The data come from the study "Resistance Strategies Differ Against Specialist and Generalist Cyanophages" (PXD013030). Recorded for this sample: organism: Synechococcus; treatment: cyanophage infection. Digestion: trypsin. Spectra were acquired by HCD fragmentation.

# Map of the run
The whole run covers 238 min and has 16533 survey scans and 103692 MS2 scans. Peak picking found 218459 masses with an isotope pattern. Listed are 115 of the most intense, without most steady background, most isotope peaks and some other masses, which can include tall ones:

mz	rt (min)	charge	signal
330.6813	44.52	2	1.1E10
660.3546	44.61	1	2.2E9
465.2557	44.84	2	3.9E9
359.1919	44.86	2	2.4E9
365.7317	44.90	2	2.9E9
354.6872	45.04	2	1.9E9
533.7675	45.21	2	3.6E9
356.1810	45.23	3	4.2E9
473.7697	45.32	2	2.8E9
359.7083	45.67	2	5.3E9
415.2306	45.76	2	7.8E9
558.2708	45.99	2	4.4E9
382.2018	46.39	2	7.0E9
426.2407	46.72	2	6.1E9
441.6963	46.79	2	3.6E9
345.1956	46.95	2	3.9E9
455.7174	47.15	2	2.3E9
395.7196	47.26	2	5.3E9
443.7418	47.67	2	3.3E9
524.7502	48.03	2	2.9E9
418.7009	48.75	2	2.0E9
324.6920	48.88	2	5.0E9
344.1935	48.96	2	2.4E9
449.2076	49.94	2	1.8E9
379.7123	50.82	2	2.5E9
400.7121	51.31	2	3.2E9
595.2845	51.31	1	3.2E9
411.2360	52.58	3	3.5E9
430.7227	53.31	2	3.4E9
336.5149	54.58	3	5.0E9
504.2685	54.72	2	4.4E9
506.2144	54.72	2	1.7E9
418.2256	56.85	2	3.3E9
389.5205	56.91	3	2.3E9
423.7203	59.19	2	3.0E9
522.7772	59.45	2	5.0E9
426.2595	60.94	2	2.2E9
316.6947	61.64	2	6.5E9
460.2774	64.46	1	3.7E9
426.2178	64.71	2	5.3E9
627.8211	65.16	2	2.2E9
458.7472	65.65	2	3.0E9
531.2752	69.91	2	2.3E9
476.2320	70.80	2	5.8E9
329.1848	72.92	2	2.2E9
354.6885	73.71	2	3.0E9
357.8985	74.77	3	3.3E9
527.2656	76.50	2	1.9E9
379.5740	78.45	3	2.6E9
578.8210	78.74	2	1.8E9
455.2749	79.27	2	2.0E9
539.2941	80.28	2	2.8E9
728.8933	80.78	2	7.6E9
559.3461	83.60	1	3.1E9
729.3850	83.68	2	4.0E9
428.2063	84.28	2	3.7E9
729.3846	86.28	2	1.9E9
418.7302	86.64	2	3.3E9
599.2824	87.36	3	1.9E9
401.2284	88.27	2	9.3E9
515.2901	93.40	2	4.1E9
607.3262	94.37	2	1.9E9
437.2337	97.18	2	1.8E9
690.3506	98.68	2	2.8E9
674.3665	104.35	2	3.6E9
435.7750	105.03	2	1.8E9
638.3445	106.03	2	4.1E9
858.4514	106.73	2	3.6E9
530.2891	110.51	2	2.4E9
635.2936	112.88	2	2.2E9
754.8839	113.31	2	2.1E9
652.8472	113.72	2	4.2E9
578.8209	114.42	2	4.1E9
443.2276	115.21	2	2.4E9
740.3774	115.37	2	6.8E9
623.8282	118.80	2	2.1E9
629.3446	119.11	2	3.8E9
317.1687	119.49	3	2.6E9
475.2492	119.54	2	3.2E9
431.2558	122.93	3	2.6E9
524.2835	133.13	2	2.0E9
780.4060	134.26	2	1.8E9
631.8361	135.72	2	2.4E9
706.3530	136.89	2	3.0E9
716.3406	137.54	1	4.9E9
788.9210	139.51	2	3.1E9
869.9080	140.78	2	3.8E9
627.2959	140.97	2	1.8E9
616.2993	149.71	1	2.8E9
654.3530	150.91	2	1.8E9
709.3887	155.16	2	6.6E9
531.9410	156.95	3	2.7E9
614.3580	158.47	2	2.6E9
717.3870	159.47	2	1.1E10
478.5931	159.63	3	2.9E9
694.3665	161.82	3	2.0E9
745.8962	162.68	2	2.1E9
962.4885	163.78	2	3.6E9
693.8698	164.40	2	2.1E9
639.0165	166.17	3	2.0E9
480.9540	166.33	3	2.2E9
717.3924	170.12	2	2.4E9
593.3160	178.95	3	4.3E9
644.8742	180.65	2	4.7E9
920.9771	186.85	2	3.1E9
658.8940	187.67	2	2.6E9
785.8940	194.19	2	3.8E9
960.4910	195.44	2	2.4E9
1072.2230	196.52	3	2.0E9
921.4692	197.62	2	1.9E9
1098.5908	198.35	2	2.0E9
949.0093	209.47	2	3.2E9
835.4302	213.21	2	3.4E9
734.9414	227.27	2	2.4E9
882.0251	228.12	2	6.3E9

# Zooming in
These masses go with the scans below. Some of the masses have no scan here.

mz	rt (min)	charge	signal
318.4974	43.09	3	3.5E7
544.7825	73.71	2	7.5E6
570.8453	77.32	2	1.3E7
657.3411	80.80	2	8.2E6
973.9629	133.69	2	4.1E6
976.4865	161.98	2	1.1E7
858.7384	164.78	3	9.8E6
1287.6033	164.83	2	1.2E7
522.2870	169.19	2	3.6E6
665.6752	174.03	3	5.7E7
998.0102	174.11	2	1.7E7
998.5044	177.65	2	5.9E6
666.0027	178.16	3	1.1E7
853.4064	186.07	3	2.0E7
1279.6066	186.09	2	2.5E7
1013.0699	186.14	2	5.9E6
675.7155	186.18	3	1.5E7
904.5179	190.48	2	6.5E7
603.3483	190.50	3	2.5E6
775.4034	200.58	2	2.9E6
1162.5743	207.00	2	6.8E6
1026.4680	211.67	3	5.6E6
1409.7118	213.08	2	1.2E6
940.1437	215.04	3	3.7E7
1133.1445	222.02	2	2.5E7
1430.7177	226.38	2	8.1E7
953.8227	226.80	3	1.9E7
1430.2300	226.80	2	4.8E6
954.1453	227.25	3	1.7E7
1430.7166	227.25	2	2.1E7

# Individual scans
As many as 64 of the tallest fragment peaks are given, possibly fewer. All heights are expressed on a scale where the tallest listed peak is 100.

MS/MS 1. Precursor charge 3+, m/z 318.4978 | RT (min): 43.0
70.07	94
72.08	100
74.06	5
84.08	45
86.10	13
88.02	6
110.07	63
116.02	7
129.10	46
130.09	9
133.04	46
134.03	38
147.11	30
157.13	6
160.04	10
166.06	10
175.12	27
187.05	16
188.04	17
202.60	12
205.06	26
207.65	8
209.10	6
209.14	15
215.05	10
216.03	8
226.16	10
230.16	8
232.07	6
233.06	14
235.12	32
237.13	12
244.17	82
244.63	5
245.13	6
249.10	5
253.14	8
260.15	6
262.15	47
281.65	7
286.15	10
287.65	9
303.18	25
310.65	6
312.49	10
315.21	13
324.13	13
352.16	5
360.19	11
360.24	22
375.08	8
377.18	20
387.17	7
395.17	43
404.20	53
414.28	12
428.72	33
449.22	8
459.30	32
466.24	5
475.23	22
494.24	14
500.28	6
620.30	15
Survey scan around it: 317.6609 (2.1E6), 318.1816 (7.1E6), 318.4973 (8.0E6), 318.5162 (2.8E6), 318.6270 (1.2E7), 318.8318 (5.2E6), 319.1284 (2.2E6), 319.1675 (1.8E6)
Sequence: PHVDKDSR [99%]
What each peak is:
ion	m/z
P immonium	70.07
V immonium	72.08
K-NH3 immonium	84.08
H immonium	110.07
y1	175.12
b2	235.12
y4-NH3++	244.63
y2-NH3	245.13
y4++	253.14
y2	262.15
y7+++	286.15
y5++	310.65
precursor-H2O+++	312.49
int HVD	352.16
y6++	360.19
y3	377.18
y7++	428.72
b4	449.22
y5	620.30

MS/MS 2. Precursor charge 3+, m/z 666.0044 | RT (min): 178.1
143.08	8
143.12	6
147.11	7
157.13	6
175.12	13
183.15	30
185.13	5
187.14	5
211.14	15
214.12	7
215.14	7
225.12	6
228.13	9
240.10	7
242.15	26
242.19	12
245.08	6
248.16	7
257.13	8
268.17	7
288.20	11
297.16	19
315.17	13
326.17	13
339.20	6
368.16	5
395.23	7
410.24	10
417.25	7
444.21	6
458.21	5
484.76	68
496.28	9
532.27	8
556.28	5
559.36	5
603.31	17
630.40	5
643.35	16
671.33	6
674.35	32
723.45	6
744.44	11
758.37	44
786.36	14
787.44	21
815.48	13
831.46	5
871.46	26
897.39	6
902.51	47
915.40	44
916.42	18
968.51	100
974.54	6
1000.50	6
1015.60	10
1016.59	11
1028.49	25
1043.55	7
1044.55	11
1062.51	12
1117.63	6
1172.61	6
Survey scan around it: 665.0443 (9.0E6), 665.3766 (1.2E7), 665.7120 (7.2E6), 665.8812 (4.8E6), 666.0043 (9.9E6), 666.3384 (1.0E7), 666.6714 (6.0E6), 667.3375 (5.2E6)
Sequence: LKAENN[+0.9840]DELPLDFTFTK [55%] / LKAEN[+0.9840]NDELPLDFTFTK [45%]
The doubt is over which residue is modified.
What each peak is, taking the likeliest candidate:
ion	m/z
y1	147.11
int LP-CO	183.15
int LP	211.14
b2	242.19
int DE	245.08
y2	248.16
int PLD	326.17
y3	395.23
b8++	458.21
y8++	484.76
y4	496.28
y5	643.35
b6	671.33
y6	758.37
b7	786.36
y7	871.46
y8	968.51
a9	1000.50
b9	1028.49

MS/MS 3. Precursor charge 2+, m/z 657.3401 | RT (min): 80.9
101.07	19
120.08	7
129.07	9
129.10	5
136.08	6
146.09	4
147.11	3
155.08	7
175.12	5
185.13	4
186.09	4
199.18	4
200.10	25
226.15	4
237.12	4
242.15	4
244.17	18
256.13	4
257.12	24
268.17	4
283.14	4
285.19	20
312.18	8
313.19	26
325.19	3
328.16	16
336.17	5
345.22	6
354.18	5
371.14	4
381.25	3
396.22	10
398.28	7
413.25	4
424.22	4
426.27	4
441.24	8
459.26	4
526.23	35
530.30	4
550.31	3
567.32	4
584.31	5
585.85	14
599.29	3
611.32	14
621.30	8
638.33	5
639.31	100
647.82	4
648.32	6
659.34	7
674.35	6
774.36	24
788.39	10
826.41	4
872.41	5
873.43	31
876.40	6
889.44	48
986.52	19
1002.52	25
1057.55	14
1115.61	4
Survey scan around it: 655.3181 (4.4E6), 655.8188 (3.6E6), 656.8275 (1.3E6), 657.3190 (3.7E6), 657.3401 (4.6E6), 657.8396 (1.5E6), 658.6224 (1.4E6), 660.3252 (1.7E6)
Sequence: AGQALVDEANTPK [99%]
What each peak is:
ion	m/z
a2	101.07
b2	129.07
y1-H2O	129.10
y1	147.11
y2-H2O	226.15
y2	244.17
b3	257.12
int QAL	313.19
b4	328.16
a5	413.25
b5-NH3	424.22
b5	441.24
y4	459.26
y5	530.30
y11-H2O++	584.31
y6	659.34
y7	774.36
y8	873.43
y9	986.52
y10	1057.55

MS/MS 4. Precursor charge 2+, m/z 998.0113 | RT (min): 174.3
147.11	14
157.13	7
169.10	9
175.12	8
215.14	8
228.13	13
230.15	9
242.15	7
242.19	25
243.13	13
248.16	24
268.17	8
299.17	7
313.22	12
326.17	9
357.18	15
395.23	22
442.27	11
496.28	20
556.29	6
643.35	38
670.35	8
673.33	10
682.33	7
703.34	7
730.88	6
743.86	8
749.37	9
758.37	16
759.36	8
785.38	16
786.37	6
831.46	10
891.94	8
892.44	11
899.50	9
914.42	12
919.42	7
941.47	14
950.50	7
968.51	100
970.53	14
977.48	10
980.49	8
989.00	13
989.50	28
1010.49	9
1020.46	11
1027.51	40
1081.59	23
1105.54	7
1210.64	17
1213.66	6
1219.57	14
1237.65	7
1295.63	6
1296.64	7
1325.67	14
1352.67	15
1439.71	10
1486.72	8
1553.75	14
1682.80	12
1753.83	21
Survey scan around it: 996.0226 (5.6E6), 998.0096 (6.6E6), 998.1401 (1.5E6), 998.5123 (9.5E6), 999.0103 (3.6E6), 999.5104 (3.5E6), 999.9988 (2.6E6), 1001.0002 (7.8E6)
Sequence: LKAENNDELPLDFTFTK [99%]
What each peak is:
ion	m/z
y1	147.11
int EL-CO	215.14
y2-H2O	230.15
b2	242.19
int EL	243.13
y2	248.16
b3	313.22
int PLD	326.17
y3	395.23
b4	442.27
y4	496.28
y5	643.35
b6	670.35
y6	758.37
b7	785.38
b8	914.42
y16++	941.47
y8-H2O	950.50
y8	968.51
precursor-H2O++	989.00
precursor-NH3++	989.50
b9-NH3	1010.49
b9	1027.51
y9	1081.59
y10	1210.64
b11	1237.65
y11	1325.67
b12	1352.67
y12	1439.71
y13	1553.75
y14	1682.80
y15	1753.83

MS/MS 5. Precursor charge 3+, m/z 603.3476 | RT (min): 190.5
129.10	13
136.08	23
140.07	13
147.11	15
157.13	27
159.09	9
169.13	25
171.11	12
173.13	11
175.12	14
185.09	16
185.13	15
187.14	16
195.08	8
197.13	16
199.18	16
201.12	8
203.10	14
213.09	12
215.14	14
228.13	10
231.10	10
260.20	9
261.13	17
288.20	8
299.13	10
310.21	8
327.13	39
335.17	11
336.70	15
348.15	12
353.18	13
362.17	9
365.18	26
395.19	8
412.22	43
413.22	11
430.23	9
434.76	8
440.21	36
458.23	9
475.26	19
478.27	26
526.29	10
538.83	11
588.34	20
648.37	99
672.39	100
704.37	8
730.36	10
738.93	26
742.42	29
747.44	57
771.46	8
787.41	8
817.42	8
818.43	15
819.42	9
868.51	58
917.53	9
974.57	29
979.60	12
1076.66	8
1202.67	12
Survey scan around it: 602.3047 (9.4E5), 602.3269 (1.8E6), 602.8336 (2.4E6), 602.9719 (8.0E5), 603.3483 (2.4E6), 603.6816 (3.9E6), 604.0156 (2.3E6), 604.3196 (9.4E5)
Sequence: LTLM[+15.9949]IPGPTPVPESVLK [99%]
What each peak is:
ion	m/z
y1-H2O	129.10
y1	147.11
a2	187.14
b2-H2O	197.13
b2	215.14
y2	260.20
b3-H2O	310.21
y6++	336.70
int PGPT	353.18
int TLM[+15.9949]	362.17
y8++	434.76
b4	475.26
int PESVL	526.29
b5	588.34
y6	672.39
b7	742.42
y7	771.46
y8	868.51
y12-H2O	1202.67

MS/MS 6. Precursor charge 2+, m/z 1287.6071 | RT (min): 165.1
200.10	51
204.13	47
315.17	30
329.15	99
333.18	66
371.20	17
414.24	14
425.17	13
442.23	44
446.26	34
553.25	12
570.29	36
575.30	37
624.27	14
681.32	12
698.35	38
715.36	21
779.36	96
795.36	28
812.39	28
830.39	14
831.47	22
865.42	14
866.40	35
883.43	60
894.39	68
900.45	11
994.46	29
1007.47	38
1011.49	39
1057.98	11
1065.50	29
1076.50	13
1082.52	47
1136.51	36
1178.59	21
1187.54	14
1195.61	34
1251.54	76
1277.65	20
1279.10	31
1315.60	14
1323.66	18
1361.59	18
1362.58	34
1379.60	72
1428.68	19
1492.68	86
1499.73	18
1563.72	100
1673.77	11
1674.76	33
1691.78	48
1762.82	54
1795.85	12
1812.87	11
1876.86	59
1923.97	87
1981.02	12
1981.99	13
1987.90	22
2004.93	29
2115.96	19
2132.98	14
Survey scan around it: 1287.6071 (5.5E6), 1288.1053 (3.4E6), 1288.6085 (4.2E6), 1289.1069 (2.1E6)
Sequence: AQEIQQNAQALQDELDGM[+15.9949]EIEGK [99%]
What each peak is:
ion	m/z
b2	200.10
y2	204.13
y3-H2O	315.17
b3	329.15
y3	333.18
a4	414.24
b4	442.23
y4	446.26
b5	570.29
y5	575.30
b6-NH3	681.32
b6	698.35
y7-CH4SO	715.36
y7	779.36
b7-NH3	795.36
b7	812.39
y8-CH4SO	830.39
b8-H2O	865.42
b8-NH3	866.40
b8	883.43
y8	894.39
b9-NH3	994.46
y9	1007.47
b9	1011.49
y19-H2O++	1057.98
b10-NH3	1065.50
b10	1082.52
y10	1136.51
b11-NH3	1178.59
y11-CH4SO	1187.54
b11	1195.61
y11	1251.54
y12-CH4SO	1315.60
b12	1323.66
y12-H2O	1361.59
y12-NH3	1362.58
y12	1379.60
y13-CH4SO	1428.68
y13	1492.68
y14-CH4SO	1499.73
y14	1563.72
y15-H2O	1673.77
y15-NH3	1674.76
y15	1691.78
y16	1762.82
b16	1795.85
y17-CH4SO	1812.87
y17	1876.86
y18-NH3	1987.90
y18	2004.93
y19-NH3	2115.96
y19	2132.98

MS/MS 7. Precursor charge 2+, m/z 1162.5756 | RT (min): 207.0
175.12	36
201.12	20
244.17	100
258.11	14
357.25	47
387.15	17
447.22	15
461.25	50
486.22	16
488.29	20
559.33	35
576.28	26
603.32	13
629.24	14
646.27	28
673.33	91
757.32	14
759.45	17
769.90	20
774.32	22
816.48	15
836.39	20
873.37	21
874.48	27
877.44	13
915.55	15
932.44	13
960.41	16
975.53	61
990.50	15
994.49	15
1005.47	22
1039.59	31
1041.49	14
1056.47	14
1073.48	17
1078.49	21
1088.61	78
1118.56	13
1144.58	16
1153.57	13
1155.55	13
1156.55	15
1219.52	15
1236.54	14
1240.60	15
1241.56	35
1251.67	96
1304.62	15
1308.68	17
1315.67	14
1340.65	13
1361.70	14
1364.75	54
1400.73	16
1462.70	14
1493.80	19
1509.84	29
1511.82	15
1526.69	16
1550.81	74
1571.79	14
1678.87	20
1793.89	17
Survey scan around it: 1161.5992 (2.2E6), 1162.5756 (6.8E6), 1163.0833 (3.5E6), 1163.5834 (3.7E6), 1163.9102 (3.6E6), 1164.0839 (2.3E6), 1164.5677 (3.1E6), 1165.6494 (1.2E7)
Sequence: LSTDNDQGELYLTDTVAMLPK [99%]
What each peak is:
ion	m/z
b2	201.12
y2	244.17
y3	357.25
y4	488.29
y5	559.33
b6-NH3	629.24
b6	646.27
y7	759.45
b7	774.32
y8	874.48
b9	960.41
y9	975.53
b10	1073.48
y10	1088.61
precursor-H2O++	1153.57
b11-NH3	1219.52
b11	1236.54
y11	1251.67
y12	1364.75
y13	1493.80
y14	1550.81
y15	1678.87
y16	1793.89

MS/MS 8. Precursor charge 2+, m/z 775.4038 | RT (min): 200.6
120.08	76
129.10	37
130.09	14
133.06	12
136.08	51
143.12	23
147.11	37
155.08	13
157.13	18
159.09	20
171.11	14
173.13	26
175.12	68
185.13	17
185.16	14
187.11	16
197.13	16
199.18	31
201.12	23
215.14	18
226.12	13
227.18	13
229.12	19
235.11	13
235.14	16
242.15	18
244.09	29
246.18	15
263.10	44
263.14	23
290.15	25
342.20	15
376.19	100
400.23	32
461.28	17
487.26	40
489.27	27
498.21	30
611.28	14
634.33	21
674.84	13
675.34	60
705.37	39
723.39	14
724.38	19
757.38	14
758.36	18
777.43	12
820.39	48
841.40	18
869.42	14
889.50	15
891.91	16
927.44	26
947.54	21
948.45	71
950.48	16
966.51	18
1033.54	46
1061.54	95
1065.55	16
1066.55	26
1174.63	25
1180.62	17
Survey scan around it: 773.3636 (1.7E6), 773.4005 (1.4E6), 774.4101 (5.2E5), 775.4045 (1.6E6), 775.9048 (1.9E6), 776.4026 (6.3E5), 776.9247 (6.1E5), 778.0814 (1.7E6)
Sequence: FDLILQDAFSPQR [99%]
What each peak is:
ion	m/z
F immonium	120.08
y1	175.12
int LI-CO	199.18
int DL-CO	201.12
int PQ	226.12
int LI	227.18
int DL	229.12
a2	235.11
int LQ	242.15
int QD	244.09
b2	263.10
int DLI	342.20
b3	376.19
y3	400.23
y4	487.26
b4	489.27
y5	634.33
y6	705.37
y7	820.39
y8	948.45
y9	1061.54
y10	1174.63

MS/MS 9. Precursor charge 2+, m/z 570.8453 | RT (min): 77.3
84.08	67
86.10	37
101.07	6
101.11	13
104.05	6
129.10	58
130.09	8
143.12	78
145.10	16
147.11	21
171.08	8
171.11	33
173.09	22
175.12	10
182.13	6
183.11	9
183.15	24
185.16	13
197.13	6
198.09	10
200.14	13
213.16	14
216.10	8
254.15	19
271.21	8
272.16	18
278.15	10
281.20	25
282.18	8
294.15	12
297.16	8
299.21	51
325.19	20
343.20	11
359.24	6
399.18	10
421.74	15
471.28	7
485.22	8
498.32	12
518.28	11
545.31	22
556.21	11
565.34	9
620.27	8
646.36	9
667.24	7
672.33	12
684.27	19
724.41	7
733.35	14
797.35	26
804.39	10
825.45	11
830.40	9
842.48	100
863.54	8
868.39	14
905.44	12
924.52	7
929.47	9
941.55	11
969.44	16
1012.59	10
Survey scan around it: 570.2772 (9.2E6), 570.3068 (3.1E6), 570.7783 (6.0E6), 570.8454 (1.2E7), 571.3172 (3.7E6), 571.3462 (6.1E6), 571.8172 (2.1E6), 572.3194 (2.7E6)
Sequence: KAVPVTPAVMK [99%]
What each peak is:
ion	m/z
K-NH3 immonium	84.08
a1	101.11
M immonium	104.05
y1-H2O	129.10
y1-NH3	130.09
y1	147.11
b2-H2O	182.13
b2-NH3	183.11
b2	200.14
a3	271.21
y2	278.15
b3-H2O	281.20
b3-NH3	282.18
b3	299.21
y8++	421.74
y9++	471.28
y5	545.31
int PVTPAV	565.34
y6	646.36
y8-NH3	825.45
y8	842.48
b9	863.54
y9-NH3	924.52
y9	941.55
y10	1012.59

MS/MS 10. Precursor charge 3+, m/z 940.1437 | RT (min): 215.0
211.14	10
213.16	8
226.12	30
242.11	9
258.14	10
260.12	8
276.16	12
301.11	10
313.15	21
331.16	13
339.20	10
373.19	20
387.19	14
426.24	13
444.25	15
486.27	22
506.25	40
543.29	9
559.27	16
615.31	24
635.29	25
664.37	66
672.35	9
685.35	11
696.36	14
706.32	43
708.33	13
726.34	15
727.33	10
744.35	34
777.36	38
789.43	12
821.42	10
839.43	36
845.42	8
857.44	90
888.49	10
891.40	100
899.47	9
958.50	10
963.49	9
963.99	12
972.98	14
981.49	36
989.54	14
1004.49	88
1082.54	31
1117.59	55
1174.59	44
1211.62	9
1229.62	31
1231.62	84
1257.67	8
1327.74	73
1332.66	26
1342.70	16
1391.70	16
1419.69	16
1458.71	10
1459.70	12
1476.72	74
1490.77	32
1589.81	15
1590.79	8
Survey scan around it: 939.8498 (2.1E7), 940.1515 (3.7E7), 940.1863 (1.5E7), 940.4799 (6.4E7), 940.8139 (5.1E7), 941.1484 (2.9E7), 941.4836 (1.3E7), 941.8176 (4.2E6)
Sequence: TASALN[+0.9840]GQLPQFIGSTGGLLNAAETEEK [98%]
What each peak is:
ion	m/z
int LP	211.14
int PQ	226.12
b3-H2O	242.11
y2-H2O	258.14
b3	260.12
y2	276.16
int N[+0.9840]GQ	301.11
b4-H2O	313.15
b4	331.16
int QLP	339.20
int PQF	373.19
y3-H2O	387.19
b5-H2O	426.24
b5	444.25
int LPQF	486.27
y4	506.25
int PQFIG	543.29
b6	559.27
y5	635.29
y6	706.32
b8-H2O	726.34
b8-NH3	727.33
b8	744.35
y7	777.36
b9-H2O	839.43
b9	857.44
y8	891.40
y19-NH3++	972.98
y19++	981.49
y9	1004.49
b11	1082.54
y11	1174.59
b12-H2O	1211.62
b12	1229.62
y12	1231.62
y13	1332.66
b13	1342.70
y14	1419.69
y15-H2O	1458.71
y15-NH3	1459.70
y15	1476.72
y16	1589.81

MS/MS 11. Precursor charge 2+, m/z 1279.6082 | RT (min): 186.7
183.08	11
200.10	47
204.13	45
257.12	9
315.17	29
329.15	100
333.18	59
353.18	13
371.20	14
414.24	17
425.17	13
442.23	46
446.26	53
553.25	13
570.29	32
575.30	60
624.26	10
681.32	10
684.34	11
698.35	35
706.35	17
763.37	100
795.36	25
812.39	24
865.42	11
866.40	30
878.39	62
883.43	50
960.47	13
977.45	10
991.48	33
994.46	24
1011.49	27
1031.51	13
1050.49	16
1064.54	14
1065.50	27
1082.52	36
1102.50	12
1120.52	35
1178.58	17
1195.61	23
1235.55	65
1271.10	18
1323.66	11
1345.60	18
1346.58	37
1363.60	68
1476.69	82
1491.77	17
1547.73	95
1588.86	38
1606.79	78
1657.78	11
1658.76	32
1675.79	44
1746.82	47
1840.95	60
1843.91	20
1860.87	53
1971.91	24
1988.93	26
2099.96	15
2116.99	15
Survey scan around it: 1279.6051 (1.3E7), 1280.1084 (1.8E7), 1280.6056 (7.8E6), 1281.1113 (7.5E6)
Relative to scan 6, this peptide measures about 16.00 Da lighter. The peaks in common include scan 6's b9, b10, b11, b12, y2, y3, y4 and y5. Shifted by that mass: that scan's y7 to 763.37, y8 to 878.39, y9 to 991.48, y10 to 1120.52, y11 to 1235.55.
Sequence: AQEIQQNAQALQDELDGMEIEGK [99%]
What each peak is:
ion	m/z
b2-NH3	183.08
b2	200.10
y2	204.13
int QQ	257.12
y3-H2O	315.17
b3	329.15
y3	333.18
a4	414.24
b4	442.23
y4	446.26
b5	570.29
y5	575.30
b6-NH3	681.32
b6	698.35
y6	706.35
y7	763.37
b7-NH3	795.36
b7	812.39
b8-H2O	865.42
b8-NH3	866.40
y8	878.39
b8	883.43
y9	991.48
b9-NH3	994.46
b9	1011.49
y19-NH3++	1050.49
b10-NH3	1065.50
b10	1082.52
y10	1120.52
b11-NH3	1178.58
b11	1195.61
y11	1235.55
precursor-NH3++	1271.10
b12	1323.66
y12-H2O	1345.60
y12-NH3	1346.58
y12	1363.60
y13	1476.69
y14	1547.73
y15-H2O	1657.78
y15-NH3	1658.76
y15	1675.79
y16	1746.82
y17	1860.87
y18-NH3	1971.91
y18	1988.93
y19-NH3	2099.96
y19	2116.99

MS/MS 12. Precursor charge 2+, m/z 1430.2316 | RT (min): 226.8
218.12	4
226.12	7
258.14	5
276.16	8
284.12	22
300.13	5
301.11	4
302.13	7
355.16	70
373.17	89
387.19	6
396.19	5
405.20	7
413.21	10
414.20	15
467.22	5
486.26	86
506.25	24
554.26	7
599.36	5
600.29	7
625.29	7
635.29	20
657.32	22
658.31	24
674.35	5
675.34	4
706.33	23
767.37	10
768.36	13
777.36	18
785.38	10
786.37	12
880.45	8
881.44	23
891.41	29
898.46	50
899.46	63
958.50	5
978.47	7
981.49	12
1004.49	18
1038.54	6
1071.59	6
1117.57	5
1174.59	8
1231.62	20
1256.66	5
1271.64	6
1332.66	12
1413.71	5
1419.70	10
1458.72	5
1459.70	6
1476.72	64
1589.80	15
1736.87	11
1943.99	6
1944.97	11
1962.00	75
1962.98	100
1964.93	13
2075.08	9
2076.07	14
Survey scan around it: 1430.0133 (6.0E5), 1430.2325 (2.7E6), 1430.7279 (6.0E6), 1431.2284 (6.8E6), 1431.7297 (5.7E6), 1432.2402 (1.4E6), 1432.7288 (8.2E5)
Relative to scan 10, this peptide measures about 41.04 Da heavier. Recurring here: that scan's y9, y11, y12, y13, y14, y15, y16 and y19++. Moved by the same mass: scan 10's b8 to 785.38, b9 to 898.46.
Sequence: [+42.0106]-TASALNGQLPQFIGSTGGLLNAAETEEK [99%]
What each peak is:
ion	m/z
int PQ	226.12
y2-H2O	258.14
y2	276.16
b3-H2O	284.12
int NGQ	300.13
b3	302.13
b4-H2O	355.16
b4	373.17
y3-H2O	387.19
y3	405.20
int LNGQ	413.21
b5	486.26
y4	506.25
b6	600.29
y5	635.29
b7	657.32
y6	706.33
b8-H2O	767.37
b8-NH3	768.36
y7	777.36
b8	785.38
b9-H2O	880.45
b9-NH3	881.44
y8	891.41
b9	898.46
y19++	981.49
y9	1004.49
y10	1117.57
y11	1174.59
y12	1231.62
y13	1332.66
y14	1419.70
y15-H2O	1458.72
y15-NH3	1459.70
y15	1476.72
y16	1589.80
y17	1736.87
y19-NH3	1944.97
y19	1962.00

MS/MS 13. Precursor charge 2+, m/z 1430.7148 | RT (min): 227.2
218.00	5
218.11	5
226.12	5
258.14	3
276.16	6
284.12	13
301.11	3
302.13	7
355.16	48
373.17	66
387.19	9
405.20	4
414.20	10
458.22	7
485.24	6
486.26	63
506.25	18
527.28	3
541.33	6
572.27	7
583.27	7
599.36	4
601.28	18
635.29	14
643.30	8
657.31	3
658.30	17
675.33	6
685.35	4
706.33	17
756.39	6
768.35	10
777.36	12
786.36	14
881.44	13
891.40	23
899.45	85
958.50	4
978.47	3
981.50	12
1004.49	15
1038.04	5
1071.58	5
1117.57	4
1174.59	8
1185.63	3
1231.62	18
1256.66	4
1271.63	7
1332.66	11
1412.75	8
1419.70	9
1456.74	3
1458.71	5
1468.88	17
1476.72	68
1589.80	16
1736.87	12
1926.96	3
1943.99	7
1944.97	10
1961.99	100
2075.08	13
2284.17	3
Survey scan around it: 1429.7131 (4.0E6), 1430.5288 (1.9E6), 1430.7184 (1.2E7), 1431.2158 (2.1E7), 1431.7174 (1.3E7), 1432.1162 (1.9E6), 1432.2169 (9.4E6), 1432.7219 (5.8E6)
Compared with scan 12, this peptide measures about 0.97 Da heavier. The peaks in common include scan 12's y12, y13, y14, y15, y16, y17, y19 and y19++.
Sequence: [+43.0058]-TASALNGQLPQFIGSTGGLLNAAETEEK [80%]
What each peak is:
ion	m/z
int PQ	226.12
y2-H2O	258.14
y2	276.16
int AET-H2O	284.12
int AET	302.13
int AAET	373.17
y3-H2O	387.19
y3	405.20
y4	506.25
y5	635.29
y6	706.33
y7	777.36
y8	891.40
y19++	981.50
y9	1004.49
y20++	1038.04
y10	1117.57
y11	1174.59
y12	1231.62
b12	1271.63
y13	1332.66
y14	1419.70
y15-H2O	1458.71
y15	1476.72
y16	1589.80
y17	1736.87
y19-NH3	1944.97
y19	1961.99
y20	2075.08

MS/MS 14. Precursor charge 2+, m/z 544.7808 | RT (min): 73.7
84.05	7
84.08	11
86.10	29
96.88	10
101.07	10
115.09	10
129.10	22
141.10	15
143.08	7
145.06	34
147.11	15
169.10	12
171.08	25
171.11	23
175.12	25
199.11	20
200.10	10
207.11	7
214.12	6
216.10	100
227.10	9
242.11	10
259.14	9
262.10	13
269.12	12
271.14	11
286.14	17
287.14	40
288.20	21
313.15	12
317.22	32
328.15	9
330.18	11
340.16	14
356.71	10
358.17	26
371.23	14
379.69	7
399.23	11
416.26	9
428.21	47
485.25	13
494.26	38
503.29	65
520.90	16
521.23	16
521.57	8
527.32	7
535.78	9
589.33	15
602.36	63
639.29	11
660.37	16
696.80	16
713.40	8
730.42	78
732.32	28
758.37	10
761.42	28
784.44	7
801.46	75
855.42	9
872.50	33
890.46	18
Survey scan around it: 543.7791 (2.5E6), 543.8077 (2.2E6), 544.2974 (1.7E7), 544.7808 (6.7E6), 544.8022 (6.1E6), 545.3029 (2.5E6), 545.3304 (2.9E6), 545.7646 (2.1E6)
Sequence: TPETATAELR [99%]
What each peak is:
ion	m/z
E-H2O immonium	84.05
L/I immonium	86.10
a2	171.11
y1	175.12
b2	199.11
y2	288.20
b3	328.15
y9-H2O++	485.25
y9++	494.26
precursor-H2O++	535.78
y5	589.33
y6	660.37
y7	761.42
y8	890.46

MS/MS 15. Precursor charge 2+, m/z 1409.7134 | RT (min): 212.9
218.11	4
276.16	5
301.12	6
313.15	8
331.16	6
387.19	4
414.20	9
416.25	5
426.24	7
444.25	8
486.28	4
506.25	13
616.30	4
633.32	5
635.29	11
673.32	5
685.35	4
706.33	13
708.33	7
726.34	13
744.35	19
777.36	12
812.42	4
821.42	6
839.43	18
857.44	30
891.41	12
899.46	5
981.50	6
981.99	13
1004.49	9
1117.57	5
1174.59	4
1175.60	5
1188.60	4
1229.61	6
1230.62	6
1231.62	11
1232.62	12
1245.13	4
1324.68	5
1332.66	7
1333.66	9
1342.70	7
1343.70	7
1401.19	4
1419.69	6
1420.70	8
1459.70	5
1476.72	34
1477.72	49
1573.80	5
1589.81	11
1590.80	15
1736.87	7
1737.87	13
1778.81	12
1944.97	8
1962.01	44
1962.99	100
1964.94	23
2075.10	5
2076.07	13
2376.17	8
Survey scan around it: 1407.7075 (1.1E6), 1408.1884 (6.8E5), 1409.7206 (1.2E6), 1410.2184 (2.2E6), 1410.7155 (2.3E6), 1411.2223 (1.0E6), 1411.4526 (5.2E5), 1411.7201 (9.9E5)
Same neutral mass as scan 10, in a different charge state, but 2 min earlier. Shared peaks include scan 10's y9, y11, y12, y13, y14, y15, y16 and y19++.
Sequence: TASALN[+0.9840]GQLPQFIGSTGGLLNAAETEEK [98%]
What each peak is:
ion	m/z
y2	276.16
int N[+0.9840]GQ	301.12
b4-H2O	313.15
b4	331.16
y3-H2O	387.19
int LN[+0.9840]GQ	414.20
a5	416.25
b5-H2O	426.24
b5	444.25
y4	506.25
b7	616.30
y5	635.29
y6	706.33
b8-H2O	726.34
b8	744.35
y7	777.36
b9-H2O	839.43
b9	857.44
y8	891.41
y19++	981.50
y19++ isotope	981.99
y9	1004.49
y10	1117.57
y11	1174.59
y11 isotope	1175.60
b12	1229.61
b12 isotope	1230.62
y12	1231.62
y12 isotope	1232.62
b13-H2O	1324.68
y13	1332.66
y13 isotope	1333.66
b13	1342.70
b13 isotope	1343.70
precursor-NH3++	1401.19
y14	1419.69
y14 isotope	1420.70
y15-NH3	1459.70
y15	1476.72
y15 isotope	1477.72
y16	1589.81
y16 isotope	1590.80
y17	1736.87
y17 isotope	1737.87
y19-NH3	1944.97

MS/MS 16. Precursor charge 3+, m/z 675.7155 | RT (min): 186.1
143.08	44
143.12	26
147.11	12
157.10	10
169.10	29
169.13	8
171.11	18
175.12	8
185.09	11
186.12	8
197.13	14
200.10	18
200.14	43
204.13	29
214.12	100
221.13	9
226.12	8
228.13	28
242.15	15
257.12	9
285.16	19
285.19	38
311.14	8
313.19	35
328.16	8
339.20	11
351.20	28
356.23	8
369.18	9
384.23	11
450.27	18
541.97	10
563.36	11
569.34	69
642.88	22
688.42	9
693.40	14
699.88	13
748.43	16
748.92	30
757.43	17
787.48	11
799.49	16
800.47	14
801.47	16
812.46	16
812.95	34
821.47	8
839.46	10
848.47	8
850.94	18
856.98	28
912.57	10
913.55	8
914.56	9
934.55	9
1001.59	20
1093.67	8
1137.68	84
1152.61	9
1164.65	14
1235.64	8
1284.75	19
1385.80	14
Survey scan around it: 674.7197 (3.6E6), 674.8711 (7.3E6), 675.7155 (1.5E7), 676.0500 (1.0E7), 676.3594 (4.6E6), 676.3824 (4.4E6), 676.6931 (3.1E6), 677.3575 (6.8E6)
Sequence: AAAVAQQTFPQLHVIVFGK [99%]
What each peak is:
ion	m/z
b2	143.08
int AV-CO	143.12
y1	147.11
int AV	171.11
a3	186.12
int AQ	200.10
y2	204.13
b3	214.12
int PQ	226.12
int QL	242.15
int QQ	257.12
a4	285.19
b4	313.19
int AQQ	328.16
int PQL	339.20
y3	351.20
a5	356.23
b5	384.23
y4	450.27
y5	563.36
y10++	569.34
y11++	642.88
int PQLHVI	688.42
y12++	693.40
y13-H2O++	748.43
y13-NH3++	748.92
y13++	757.43
y7	799.49
y14-H2O++	812.46
y14-NH3++	812.95
y14++	821.47
y15-NH3++	848.47
y15++	856.98
y8	912.57
y10	1137.68
y11	1284.75
y12	1385.80

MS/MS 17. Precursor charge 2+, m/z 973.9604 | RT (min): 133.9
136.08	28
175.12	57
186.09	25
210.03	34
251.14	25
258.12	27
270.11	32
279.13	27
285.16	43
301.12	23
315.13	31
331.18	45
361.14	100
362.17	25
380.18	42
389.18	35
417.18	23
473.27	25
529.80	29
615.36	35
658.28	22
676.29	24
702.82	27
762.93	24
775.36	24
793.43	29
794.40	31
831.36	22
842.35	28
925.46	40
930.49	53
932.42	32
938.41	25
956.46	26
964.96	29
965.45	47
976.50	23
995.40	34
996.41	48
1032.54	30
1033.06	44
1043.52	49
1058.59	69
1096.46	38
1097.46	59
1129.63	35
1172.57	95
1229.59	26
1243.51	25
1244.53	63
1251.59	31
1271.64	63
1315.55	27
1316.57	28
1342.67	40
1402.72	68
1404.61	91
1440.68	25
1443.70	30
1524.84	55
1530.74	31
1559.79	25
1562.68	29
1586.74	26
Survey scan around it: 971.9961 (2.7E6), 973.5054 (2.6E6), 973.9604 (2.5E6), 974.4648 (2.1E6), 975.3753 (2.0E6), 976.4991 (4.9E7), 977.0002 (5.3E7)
Sequence: PDGFSTAVEANQDALQQR [99%]
What each peak is:
ion	m/z
y1	175.12
b3	270.11
a4	389.18
b4	417.18
y5	615.36
b7-H2O	658.28
b7	676.29
b8	775.36
precursor-H2O++	964.96
precursor-NH3++	965.45
y9	1043.52
y10	1172.57
y11	1271.64
b13-NH3	1315.55
y12	1342.67
y13	1443.70
y14	1530.74

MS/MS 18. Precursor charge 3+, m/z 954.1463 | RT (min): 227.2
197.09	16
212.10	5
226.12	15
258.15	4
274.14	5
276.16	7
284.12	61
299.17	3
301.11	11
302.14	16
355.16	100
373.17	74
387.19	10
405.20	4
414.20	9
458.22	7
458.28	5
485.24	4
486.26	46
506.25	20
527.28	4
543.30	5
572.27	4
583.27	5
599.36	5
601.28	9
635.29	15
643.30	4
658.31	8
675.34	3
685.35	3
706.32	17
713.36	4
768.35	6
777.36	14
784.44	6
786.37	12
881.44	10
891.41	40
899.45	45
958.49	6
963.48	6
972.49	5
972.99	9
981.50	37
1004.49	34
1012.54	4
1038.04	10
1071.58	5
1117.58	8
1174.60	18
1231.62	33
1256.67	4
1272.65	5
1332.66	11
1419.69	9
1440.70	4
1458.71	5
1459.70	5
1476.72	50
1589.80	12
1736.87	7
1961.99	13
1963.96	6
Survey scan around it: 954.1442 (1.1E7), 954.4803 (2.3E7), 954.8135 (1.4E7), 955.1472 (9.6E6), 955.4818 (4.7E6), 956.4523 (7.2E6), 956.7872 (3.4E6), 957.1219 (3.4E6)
Sequence: no reliable match

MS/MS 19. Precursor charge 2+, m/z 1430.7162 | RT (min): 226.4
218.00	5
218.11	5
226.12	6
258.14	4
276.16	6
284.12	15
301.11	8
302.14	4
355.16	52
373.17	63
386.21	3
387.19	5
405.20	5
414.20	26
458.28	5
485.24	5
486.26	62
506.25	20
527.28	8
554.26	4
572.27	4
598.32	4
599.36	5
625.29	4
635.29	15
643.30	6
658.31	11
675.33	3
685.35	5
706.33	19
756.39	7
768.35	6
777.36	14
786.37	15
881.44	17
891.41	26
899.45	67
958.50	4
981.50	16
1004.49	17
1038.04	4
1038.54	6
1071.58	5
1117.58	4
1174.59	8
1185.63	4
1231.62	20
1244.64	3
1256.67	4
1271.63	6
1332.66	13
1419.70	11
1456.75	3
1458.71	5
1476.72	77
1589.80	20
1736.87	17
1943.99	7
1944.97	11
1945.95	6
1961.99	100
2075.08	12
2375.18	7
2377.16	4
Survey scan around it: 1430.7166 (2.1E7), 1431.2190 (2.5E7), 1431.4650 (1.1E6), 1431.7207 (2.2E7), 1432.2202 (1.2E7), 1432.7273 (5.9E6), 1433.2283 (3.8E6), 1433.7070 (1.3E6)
Compared with scan 12, this peptide measures about 0.97 Da heavier. The peaks in common include scan 12's y12, y13, y14, y15, y16, y17, y19 and y19++.
Sequence: [+43.0058]-TASALNGQLPQFIGSTGGLLNAAETEEK [75%]
What each peak is:
ion	m/z
int PQ	226.12
y2-H2O	258.14
y2	276.16
int AET-H2O	284.12
int AET	302.14
int AAET	373.17
int SALN	386.21
y3-H2O	387.19
y3	405.20
y4	506.25
y5	635.29
y6	706.33
y7	777.36
y8	891.41
y19++	981.50
y9	1004.49
y20++	1038.04
y20++ isotope	1038.54
y10	1117.58
y11	1174.59
y12	1231.62
b12	1271.63
y13	1332.66
y14	1419.70
y15-H2O	1458.71
y15	1476.72
y16	1589.80
y17	1736.87
y19-NH3	1944.97
y19	1961.99
y20	2075.08

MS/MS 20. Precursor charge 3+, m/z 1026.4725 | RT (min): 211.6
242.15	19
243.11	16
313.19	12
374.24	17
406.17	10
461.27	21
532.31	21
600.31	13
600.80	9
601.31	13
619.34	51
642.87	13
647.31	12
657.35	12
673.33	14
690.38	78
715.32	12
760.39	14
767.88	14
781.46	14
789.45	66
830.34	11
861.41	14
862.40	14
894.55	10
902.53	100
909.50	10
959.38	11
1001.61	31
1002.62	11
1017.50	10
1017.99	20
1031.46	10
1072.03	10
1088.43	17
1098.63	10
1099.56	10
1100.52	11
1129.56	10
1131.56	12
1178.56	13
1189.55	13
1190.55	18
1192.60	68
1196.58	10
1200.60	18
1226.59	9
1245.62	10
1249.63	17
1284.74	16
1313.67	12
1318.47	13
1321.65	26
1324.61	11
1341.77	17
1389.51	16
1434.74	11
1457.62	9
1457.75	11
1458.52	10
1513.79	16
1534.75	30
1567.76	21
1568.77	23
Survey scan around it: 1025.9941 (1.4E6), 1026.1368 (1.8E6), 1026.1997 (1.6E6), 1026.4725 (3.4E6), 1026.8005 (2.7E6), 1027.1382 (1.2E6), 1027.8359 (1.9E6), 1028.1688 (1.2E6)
Sequence: IAQSAEDDEEDDASSGDGPWVLVASASGLGK at M+1 [99%]
What each peak is:
ion	m/z
b3	313.19
y4	374.24
y5	461.27
y6	532.31
b6	600.31
y7	619.34
y13++	642.87
y8	690.38
b7	715.32
y9	789.45
b8	830.34
y10	902.53
b9	959.38
y11	1001.61
b10	1088.43
y13	1284.74
b12	1318.47
y14	1341.77
b13	1389.51
y16	1513.79

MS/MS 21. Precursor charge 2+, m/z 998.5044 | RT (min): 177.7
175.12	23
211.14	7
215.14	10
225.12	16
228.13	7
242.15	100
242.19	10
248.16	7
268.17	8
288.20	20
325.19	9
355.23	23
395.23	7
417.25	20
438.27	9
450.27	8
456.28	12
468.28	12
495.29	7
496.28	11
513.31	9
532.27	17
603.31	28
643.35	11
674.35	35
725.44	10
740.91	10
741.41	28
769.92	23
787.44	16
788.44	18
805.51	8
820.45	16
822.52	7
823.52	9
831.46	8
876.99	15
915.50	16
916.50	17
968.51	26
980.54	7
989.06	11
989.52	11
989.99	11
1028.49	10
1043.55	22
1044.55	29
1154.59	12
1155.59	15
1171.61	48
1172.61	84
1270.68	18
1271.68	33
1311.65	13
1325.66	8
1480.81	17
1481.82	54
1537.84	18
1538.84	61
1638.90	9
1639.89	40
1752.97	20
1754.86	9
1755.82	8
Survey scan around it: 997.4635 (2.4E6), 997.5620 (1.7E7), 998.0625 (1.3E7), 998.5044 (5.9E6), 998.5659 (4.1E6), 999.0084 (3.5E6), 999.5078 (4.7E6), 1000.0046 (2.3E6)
Sequence: LKAENN[+0.9840]DELPLDFTFTK [40%] / LKAEN[+0.9840]NDELPLDFTFTK [35%]
The doubt is over which residue is modified.
What each peak is, taking the likeliest candidate:
ion	m/z
b2	242.19
y2	248.16
y3	395.23
y4	496.28
y5	643.35
y8	968.51
precursor-NH3++	989.99
b9	1028.49
y11	1325.66

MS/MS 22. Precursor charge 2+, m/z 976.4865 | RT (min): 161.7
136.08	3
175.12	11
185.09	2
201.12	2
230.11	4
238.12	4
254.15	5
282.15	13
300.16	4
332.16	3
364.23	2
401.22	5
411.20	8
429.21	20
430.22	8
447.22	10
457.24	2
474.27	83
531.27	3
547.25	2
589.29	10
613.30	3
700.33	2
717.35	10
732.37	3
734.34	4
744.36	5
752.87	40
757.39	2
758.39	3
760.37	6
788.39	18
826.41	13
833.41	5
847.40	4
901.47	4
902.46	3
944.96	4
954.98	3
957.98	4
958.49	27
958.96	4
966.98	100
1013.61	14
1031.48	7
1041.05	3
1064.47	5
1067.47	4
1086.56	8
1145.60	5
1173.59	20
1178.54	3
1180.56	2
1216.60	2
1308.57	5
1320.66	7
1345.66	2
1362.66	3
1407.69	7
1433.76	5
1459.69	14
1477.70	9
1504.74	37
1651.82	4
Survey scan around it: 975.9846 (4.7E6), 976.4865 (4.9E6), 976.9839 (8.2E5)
Sequence: none found

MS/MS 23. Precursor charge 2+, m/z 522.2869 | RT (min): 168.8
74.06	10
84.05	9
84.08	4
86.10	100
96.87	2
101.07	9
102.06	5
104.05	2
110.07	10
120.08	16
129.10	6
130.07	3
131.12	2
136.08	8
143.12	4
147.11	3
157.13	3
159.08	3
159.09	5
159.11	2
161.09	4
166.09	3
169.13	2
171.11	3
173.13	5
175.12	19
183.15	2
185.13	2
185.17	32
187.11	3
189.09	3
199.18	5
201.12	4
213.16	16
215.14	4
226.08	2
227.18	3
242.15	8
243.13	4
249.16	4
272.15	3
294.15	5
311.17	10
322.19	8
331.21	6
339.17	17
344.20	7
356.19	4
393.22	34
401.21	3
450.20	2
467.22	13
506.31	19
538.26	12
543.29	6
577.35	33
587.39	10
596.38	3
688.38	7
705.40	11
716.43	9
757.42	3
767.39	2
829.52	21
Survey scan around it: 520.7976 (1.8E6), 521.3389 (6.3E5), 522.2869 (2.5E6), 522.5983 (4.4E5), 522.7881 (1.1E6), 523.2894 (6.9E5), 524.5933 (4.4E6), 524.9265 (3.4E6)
Sequence: [-17.0265]-QNLQAIAFR [99%]
What each peak is:
ion	m/z
a1	84.05
L/I immonium	86.10
Q immonium	101.07
F immonium	120.08
int AI-CO	157.13
y1	175.12
int AI	185.13
b2	226.08
int LQ	242.15
a3	311.17
y2	322.19
b3	339.17
int NLQ	356.19
y3	393.22
b4-NH3	450.20
b4	467.22
y4	506.31
b5	538.26
y5	577.35
y6-NH3	688.38
y6	705.40

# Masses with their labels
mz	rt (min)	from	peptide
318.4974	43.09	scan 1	PHVDKDSR
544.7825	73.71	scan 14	TPETATAELR
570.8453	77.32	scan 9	KAVPVTPAVMK
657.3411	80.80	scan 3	AGQALVDEANTPK
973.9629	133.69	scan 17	PDGFSTAVEANQDALQQR
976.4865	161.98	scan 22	unlabelled
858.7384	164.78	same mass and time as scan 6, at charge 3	AQEIQQNAQALQDELDGM[+15.9949]EIEGK
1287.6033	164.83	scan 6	AQEIQQNAQALQDELDGM[+15.9949]EIEGK
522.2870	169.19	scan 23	[-17.0265]-QNLQAIAFR
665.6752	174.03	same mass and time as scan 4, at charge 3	LKAENNDELPLDFTFTK
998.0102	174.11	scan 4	LKAENNDELPLDFTFTK
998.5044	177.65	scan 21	LKAENN[+0.9840]DELPLDFTFTK (only a guess)
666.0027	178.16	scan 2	LKAENN[+0.9840]DELPLDFTFTK (site uncertain)
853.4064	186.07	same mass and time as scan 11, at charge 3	AQEIQQNAQALQDELDGMEIEGK
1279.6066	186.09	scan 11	AQEIQQNAQALQDELDGMEIEGK
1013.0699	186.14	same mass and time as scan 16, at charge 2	AAAVAQQTFPQLHVIVFGK
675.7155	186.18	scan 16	AAAVAQQTFPQLHVIVFGK
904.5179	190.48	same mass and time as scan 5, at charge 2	LTLM[+15.9949]IPGPTPVPESVLK
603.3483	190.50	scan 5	LTLM[+15.9949]IPGPTPVPESVLK
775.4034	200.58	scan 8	FDLILQDAFSPQR
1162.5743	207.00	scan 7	LSTDNDQGELYLTDTVAMLPK
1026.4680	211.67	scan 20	IAQSAEDDEEDDASSGDGPWVLVASASGLGK at M+1
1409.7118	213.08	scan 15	TASALN[+0.9840]GQLPQFIGSTGGLLNAAETEEK
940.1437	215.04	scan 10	TASALN[+0.9840]GQLPQFIGSTGGLLNAAETEEK
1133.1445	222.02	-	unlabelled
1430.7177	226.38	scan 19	[+43.0058]-TASALNGQLPQFIGSTGGLLNAAETEEK (uncertain)
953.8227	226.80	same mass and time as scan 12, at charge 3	[+42.0106]-TASALNGQLPQFIGSTGGLLNAAETEEK
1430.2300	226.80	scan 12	[+42.0106]-TASALNGQLPQFIGSTGGLLNAAETEEK
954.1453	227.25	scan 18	unlabelled
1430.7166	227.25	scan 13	[+43.0058]-TASALNGQLPQFIGSTGGLLNAAETEEK (uncertain)